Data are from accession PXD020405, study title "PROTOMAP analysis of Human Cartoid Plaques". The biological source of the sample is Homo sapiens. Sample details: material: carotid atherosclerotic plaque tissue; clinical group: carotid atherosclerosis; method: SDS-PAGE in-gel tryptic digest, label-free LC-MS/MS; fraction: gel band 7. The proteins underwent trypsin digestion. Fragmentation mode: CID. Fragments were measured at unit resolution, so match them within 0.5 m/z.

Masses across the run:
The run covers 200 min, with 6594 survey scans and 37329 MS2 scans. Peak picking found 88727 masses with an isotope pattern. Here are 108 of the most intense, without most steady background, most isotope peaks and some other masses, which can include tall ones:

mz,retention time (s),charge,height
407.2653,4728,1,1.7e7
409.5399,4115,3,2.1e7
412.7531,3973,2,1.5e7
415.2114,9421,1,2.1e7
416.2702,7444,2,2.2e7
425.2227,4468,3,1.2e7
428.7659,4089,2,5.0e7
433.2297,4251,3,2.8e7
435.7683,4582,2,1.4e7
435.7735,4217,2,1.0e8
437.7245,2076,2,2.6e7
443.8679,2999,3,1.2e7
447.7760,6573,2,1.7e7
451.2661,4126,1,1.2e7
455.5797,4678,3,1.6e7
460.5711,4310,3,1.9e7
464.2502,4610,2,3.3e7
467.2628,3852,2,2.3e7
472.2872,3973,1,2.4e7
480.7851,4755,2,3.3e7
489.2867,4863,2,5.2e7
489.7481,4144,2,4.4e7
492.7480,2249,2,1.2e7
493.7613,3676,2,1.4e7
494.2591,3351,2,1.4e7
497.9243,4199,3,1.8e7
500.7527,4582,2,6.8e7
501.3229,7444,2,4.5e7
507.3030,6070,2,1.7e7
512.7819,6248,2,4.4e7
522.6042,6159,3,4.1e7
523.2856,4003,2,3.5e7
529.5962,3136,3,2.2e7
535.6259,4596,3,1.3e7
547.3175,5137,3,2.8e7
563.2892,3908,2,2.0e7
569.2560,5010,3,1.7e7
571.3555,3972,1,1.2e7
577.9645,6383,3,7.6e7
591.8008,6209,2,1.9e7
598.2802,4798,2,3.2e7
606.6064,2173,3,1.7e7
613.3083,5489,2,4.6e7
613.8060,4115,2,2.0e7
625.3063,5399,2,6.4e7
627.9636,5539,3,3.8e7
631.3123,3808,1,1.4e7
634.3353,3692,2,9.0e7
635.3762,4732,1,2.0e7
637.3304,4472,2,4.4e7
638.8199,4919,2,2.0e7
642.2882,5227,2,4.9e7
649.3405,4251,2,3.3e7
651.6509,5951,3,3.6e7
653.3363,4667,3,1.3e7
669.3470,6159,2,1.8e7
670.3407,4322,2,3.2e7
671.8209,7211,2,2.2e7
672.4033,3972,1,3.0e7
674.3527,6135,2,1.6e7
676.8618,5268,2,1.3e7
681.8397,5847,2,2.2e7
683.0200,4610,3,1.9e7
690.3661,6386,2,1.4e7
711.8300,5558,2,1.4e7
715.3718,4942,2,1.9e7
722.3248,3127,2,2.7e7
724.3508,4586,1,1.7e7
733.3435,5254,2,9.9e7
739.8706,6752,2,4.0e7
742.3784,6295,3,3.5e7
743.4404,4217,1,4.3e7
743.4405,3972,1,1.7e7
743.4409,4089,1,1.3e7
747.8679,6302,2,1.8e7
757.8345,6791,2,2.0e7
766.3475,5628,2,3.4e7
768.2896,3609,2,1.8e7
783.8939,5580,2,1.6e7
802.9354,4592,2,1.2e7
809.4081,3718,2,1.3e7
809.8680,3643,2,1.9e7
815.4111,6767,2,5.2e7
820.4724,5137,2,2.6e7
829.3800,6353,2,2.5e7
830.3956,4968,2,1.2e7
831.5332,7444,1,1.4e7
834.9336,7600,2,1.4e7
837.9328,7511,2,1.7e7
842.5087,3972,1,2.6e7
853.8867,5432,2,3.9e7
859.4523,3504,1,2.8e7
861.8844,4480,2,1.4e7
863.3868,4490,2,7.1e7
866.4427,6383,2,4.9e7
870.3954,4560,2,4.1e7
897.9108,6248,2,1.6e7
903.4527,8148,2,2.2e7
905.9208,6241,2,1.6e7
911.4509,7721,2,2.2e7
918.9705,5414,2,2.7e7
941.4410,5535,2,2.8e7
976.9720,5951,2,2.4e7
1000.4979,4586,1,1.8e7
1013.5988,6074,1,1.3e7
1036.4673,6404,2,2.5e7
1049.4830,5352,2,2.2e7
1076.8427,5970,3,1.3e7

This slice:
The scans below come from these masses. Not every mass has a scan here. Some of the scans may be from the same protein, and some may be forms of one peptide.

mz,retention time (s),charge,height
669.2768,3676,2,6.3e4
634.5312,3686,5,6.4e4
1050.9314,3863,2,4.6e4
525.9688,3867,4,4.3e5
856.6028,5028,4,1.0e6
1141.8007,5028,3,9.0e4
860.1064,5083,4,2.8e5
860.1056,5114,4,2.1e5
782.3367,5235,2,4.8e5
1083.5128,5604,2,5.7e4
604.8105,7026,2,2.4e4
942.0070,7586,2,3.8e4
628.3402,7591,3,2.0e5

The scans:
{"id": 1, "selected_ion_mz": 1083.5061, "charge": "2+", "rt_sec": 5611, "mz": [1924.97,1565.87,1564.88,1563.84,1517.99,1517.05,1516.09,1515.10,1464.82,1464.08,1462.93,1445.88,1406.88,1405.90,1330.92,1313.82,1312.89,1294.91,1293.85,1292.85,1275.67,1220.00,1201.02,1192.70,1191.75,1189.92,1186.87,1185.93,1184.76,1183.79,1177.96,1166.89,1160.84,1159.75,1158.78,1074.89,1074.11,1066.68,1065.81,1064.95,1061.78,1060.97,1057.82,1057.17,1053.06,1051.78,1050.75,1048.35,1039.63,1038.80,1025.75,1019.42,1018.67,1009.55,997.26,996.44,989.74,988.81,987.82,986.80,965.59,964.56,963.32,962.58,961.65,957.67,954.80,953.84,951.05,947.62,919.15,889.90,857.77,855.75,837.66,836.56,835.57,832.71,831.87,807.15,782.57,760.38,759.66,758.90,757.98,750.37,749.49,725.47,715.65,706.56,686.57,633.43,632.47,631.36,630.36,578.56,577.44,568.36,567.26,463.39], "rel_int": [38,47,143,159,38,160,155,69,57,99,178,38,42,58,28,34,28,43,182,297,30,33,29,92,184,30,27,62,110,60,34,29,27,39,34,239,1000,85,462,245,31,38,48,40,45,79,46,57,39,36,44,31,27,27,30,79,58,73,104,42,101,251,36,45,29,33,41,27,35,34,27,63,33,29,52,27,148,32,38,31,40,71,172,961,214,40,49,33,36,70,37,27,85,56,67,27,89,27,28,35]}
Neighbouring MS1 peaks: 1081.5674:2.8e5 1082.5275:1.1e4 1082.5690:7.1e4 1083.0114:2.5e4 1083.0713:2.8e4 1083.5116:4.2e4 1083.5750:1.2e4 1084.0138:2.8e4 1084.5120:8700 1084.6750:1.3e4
Matched peaks:
ion	m/z
y3	463.39
y4	577.44
y4 13C	578.56
b7-NH3	686.57
y5	706.56
y13^2	782.57
y6	835.57
y6 13C	836.56
b9-H2O	855.75
y16^2	919.15
y7-NH3	947.62
b10-NH3	957.67
y7	964.56
y7 13C	965.59
precursor-H2O^2	1074.11
b12-H2O	1183.79
b12-NH3	1184.76
b12-NH3 13C	1185.93
y9	1191.75
y9 13C	1192.70
y10-NH3	1275.67
y10	1292.85
y10 13C	1293.85
b13-H2O	1312.89
b13-NH3	1313.82
b13	1330.92
y11	1405.90
y11 13C	1406.88
y12-NH3	1445.88
y12	1462.93
y12 13C	1464.08
y13	1563.84
y13 13C	1564.88
What it could be:
- QLSSSVTGLTNIEEENC[Carbamidomethyl]QR selected as M+1, 70%
- Q[Deamidated]LSSSVTGLTNIEEENC[Carbamidomethyl]QR, 10%
- QLSSSVTGLTN[Deamidated]IEEENC[Carbamidomethyl]QR, 5%
From: Ras GTPase-activating-like protein IQGAP1 (IQGAP1, P46940)

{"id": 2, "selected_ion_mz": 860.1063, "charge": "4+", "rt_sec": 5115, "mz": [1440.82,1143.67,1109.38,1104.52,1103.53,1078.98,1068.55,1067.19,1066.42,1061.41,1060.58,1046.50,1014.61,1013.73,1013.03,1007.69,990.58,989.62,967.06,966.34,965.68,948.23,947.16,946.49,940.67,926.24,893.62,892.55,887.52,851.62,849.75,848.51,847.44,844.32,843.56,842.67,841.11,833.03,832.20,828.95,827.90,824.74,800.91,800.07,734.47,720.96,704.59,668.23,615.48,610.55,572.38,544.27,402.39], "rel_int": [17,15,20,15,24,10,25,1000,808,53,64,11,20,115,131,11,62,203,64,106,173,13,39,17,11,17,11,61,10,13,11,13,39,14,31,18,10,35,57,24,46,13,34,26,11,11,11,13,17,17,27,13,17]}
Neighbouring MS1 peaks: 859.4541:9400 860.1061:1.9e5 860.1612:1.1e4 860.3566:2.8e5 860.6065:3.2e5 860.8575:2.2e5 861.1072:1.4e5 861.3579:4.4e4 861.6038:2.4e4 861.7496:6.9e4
Matched peaks:
ion	m/z
y24^3	965.68
y16-H2O^2	966.34
y26^3	1013.03
y27^3	1066.42
What it could be:
- IQC[Carbamidomethyl]AAGYEQSEHNVC[Carbamidomethyl]QDIDEC[Propionamide]TAGTHNC[Carbamidomethyl]R, 30%
From: EGF-containing fibulin-like extracellular matrix protein 1 (EFEMP1, Q12805), if the peptide is right

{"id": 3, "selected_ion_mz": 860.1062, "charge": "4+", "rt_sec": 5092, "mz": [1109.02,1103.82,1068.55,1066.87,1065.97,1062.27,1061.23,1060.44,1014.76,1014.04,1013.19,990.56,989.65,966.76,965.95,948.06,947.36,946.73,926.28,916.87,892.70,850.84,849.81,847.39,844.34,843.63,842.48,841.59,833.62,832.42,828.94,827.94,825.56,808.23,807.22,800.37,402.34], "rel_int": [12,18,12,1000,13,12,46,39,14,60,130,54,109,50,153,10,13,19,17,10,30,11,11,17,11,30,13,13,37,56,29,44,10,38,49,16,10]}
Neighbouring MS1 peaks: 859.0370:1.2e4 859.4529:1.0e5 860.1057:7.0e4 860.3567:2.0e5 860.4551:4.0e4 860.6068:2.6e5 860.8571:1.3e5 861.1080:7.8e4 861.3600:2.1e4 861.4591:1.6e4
Matched peaks: none made
What it could be: no peptide assigned

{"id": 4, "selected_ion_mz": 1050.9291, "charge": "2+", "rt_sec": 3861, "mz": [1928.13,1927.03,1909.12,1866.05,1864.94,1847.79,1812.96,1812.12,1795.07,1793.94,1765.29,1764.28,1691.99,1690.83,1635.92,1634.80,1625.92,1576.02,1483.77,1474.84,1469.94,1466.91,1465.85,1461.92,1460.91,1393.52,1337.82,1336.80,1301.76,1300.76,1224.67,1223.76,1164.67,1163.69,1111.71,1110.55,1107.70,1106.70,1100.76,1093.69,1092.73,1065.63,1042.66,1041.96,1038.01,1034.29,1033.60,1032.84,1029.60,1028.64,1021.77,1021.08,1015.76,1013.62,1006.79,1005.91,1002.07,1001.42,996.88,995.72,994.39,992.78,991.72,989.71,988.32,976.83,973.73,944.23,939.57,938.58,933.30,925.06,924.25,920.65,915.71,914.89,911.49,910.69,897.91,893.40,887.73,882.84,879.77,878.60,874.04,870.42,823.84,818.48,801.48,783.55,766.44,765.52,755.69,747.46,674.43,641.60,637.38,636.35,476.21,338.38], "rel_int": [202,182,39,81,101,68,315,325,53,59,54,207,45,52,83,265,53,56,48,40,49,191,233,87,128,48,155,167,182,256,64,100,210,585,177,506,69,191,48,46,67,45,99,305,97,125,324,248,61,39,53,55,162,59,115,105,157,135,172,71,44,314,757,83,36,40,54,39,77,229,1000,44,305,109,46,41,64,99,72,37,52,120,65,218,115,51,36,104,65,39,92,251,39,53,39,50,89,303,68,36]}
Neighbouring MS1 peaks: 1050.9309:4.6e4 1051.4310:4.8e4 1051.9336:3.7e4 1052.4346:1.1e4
Matched peaks:
ion	m/z
b5	476.21
b6	636.35
b6 13C	637.38
y8-H2O	973.73
y8	991.72
y8 13C	992.78
precursor-H2O^2	1041.96
b10	1110.55
b10 13C	1111.71
y12	1465.85
y12 13C	1466.91
b13	1483.77
y13	1625.92
What it could be:
- [Acetyl]-MASGSC[Carbamidomethyl]QGC[Carbamidomethyl]EEDEETLKK, 90%
From: Leucine-rich repeat serine/threonine-protein kinase 2 (LRRK2, Q5S007)

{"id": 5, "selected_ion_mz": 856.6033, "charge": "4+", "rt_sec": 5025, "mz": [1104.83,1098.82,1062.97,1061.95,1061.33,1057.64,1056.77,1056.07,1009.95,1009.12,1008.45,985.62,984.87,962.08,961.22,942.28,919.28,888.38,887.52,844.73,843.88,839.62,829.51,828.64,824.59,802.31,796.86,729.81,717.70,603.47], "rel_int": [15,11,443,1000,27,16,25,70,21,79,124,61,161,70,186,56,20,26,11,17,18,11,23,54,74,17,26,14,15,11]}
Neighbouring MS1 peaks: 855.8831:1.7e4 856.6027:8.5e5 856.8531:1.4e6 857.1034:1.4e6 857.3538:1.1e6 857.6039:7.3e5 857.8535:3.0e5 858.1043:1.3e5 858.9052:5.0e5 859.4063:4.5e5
Matched peaks:
ion	m/z
y24^3	961.22
y25^3	984.87
y26^3	1008.45
What it could be:
- IQC[Carbamidomethyl]AAGYEQSEHNVC[Carbamidomethyl]QDIDEC[Carbamidomethyl]TAGTHNC[Carbamidomethyl]R, 90%
From: EGF-containing fibulin-like extracellular matrix protein 1 (EFEMP1, Q12805)

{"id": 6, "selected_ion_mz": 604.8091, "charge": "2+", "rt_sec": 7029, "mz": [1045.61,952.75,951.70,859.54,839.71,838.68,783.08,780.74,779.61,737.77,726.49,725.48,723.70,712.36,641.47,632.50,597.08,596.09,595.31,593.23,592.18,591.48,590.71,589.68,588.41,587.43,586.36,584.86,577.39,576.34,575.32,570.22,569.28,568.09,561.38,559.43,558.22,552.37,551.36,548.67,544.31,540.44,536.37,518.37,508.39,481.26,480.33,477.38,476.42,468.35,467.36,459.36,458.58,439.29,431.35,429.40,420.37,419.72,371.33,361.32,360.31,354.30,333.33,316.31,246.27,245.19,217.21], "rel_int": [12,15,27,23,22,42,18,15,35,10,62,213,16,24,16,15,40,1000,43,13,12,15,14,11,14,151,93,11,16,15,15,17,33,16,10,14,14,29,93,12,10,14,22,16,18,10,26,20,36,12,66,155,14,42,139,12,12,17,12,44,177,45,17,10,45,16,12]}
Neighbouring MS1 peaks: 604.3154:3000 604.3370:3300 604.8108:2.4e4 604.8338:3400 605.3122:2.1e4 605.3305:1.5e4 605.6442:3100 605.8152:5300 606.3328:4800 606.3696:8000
Matched peaks:
ion	m/z
b3-NH3	354.30
b4-NH3	467.36
b4-NH3 13C	468.35
y7^2	476.42
y3	480.33
y3 13C	481.26
y4	551.36
y4 13C	552.37
precursor-H2O^2	596.09
b6-NH3	712.36
y5	725.48
y5 13C	726.49
y6	838.68
y6 13C	839.71
b7-NH3	859.54
y7	951.70
y7 13C	952.75
What it could be:
- QELLC[Propionamide]AFWK, 75%
From: Adhesion G protein-coupled receptor E5 (ADGRE5, P48960), if the peptide is right

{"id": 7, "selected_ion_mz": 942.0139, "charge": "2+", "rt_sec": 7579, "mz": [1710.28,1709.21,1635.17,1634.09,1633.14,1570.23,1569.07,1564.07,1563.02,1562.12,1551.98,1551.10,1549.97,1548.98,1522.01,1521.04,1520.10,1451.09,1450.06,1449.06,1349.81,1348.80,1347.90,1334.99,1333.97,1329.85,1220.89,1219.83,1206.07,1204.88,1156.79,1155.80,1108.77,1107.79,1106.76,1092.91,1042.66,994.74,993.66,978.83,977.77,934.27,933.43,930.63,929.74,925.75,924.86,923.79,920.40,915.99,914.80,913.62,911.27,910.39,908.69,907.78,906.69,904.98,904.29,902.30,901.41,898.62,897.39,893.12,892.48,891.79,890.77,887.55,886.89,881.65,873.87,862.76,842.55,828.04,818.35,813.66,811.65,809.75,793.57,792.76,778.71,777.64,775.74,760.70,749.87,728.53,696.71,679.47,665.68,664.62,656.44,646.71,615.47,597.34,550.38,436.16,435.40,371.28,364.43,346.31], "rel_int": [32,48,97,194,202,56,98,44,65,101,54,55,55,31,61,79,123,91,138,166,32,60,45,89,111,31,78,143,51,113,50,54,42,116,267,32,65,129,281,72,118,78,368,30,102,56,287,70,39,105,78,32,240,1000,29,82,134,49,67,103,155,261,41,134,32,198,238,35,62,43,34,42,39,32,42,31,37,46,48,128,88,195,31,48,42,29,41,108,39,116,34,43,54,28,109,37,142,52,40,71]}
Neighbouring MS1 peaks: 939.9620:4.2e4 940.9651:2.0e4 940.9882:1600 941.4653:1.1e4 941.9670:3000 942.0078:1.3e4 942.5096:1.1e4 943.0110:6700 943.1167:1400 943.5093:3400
Matched peaks:
ion	m/z
b3	364.43
y3 or b4	435.40
y4	550.38
b6-H2O	646.71
b6	664.62
b6 13C	665.68
y5	679.47
b7	777.64
b7 13C	778.71
y6	792.76
y6 13C	793.57
a8	862.76
b8	890.77
y7	906.69
y7 13C	907.78
precursor-H2O^2	933.43
b9	977.77
b9 13C	978.83
y8	993.66
y8 13C	994.74
y9	1106.76
y9 13C	1107.79
b11	1204.88
b11 13C	1206.07
y10	1219.83
y10 13C	1220.89
y11-H2O	1329.85
b12	1333.97
b12 13C	1334.99
y11	1347.90
b13 or y12	1449.06
y13	1520.10
y13 13C	1521.04
b14	1562.12
b14 13C	1563.02
y14	1633.14
y14 13C	1634.09
b15	1709.21
b15 13C	1710.28
What it could be:
- HLIATQLLSNLEDIM[Oxidation]R, 90%
From: Adhesion G protein-coupled receptor E5 (ADGRE5, P48960)

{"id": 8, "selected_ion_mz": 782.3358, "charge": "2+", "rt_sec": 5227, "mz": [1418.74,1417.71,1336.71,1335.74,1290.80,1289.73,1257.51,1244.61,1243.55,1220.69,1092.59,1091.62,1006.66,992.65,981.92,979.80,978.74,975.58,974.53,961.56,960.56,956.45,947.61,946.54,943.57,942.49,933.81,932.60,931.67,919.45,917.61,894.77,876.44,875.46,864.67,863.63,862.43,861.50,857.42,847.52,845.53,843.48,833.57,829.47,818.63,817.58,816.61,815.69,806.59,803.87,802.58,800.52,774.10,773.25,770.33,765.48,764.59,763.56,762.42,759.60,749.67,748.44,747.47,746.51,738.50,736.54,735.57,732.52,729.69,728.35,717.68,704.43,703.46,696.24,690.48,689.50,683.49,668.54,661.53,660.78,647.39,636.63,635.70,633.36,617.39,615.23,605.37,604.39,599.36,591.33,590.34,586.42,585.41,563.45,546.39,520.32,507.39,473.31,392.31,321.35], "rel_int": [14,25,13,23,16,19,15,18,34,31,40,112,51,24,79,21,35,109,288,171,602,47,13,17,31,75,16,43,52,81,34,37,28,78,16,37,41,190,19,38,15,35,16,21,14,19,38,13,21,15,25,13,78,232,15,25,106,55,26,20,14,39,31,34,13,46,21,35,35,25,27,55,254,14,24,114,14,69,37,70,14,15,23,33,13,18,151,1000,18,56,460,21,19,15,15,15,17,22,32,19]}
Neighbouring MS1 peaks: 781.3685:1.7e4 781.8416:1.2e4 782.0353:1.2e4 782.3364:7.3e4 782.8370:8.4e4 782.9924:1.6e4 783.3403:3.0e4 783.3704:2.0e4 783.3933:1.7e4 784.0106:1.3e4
Matched peaks:
ion	m/z
y3	392.31
b4	473.31
y4	507.39
y5-H2O	586.42
y5	604.39
b5	633.36
y11^2	668.54
y6	703.46
y6 13C	704.43
b6	748.44
precursor-H2O^2	773.25
y7	816.61
y7 13C	817.58
b7-H2O	843.48
b7	861.50
b7 13C	862.43
y8	931.67
b8-H2O	942.49
b8-H2O 13C	943.57
b8	960.56
b8 13C	961.56
y9	1091.62
y9 13C	1092.59
y10	1220.69
b11	1243.55
b11 13C	1244.61
y11	1335.74
y11 13C	1336.71
b12	1417.71
b12 13C	1418.74
What it could be:
- DIDEC[Carbamidomethyl]DIVPDAC[Propionamide]K, 85%
From: EGF-containing fibulin-like extracellular matrix protein 1 (EFEMP1, Q12805)

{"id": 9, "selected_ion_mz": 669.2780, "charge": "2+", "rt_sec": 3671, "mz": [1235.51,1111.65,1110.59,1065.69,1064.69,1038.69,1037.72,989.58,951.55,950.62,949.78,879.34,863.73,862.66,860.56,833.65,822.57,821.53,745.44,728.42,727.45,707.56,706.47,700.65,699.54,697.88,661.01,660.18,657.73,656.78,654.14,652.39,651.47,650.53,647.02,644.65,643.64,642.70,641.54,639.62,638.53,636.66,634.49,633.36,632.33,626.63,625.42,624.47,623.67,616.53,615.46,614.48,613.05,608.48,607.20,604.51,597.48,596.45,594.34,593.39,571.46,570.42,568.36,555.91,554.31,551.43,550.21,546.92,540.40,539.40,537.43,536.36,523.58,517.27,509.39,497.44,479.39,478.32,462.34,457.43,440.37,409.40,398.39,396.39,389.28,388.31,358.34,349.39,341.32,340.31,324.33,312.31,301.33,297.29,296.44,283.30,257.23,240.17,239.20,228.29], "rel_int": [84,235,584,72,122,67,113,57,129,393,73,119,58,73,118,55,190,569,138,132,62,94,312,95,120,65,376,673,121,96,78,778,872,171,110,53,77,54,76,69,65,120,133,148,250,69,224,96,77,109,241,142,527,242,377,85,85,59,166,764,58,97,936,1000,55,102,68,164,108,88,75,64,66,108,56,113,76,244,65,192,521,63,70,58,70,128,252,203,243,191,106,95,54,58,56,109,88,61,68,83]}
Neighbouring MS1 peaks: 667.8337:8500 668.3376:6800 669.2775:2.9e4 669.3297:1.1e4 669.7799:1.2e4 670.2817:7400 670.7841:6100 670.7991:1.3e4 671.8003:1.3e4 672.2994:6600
Matched peaks:
ion	m/z
b2	228.29
y2	349.39
b3	388.31
y3	478.32
y3 13C	479.39
b4	517.27
y8^2	555.91
y4	593.39
y4 13C	594.34
y9^2	613.05
b5	632.33
precursor-H2O^2	660.18
y5	706.47
y5 13C	707.56
b6-H2O	727.45
b6-NH3	728.42
b6	745.44
y6	821.53
y6 13C	822.57
b7	860.56
y7	950.62
y7 13C	951.55
b8	989.58
y8	1110.59
y8 13C	1111.65
What it could be:
- LNC[Carbamidomethyl]EDIDEC[Propionamide]R, 75%
From: EGF-containing fibulin-like extracellular matrix protein 1 (EFEMP1, Q12805), if the peptide is right

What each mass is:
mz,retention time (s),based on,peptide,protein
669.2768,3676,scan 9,LNC[Carbamidomethyl]EDIDEC[Propionamide]R (uncertain),"EFEMP1, if the peptide is right"
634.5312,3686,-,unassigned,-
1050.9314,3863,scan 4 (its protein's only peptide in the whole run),[Acetyl]-MASGSC[Carbamidomethyl]QGC[Carbamidomethyl]EEDEETLKK,LRRK2 (rests on one peptide)
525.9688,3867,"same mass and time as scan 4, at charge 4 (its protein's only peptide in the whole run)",[Acetyl]-MASGSC[Carbamidomethyl]QGC[Carbamidomethyl]EEDEETLKK,LRRK2 (rests on one peptide)
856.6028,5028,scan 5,IQC[Carbamidomethyl]AAGYEQSEHNVC[Carbamidomethyl]QDIDEC[Carbamidomethyl]TAGTHNC[Carbamidomethyl]R,EFEMP1
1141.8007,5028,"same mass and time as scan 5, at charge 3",IQC[Carbamidomethyl]AAGYEQSEHNVC[Carbamidomethyl]QDIDEC[Carbamidomethyl]TAGTHNC[Carbamidomethyl]R,EFEMP1
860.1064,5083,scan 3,unassigned,-
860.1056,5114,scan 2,IQC[Carbamidomethyl]AAGYEQSEHNVC[Carbamidomethyl]QDIDEC[Propionamide]TAGTHNC[Carbamidomethyl]R (only a guess),"EFEMP1, if the peptide is right"
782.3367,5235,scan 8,DIDEC[Carbamidomethyl]DIVPDAC[Propionamide]K,EFEMP1
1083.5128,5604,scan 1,QLSSSVTGLTNIEEENC[Carbamidomethyl]QR selected as M+1 (modification uncertain),IQGAP1
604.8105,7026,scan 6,QELLC[Propionamide]AFWK (uncertain),"ADGRE5, if the peptide is right"
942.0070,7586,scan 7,HLIATQLLSNLEDIM[Oxidation]R,ADGRE5
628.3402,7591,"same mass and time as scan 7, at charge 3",HLIATQLLSNLEDIM[Oxidation]R,ADGRE5

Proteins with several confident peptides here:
- Scans 5 and 8: 2 peptides of EGF-containing fibulin-like extracellular matrix protein 1 (EFEMP1, Q12805). These scans cover residues 44-56 and 157-185 of its 493 residues. Scans 2 and 9 may belong here too.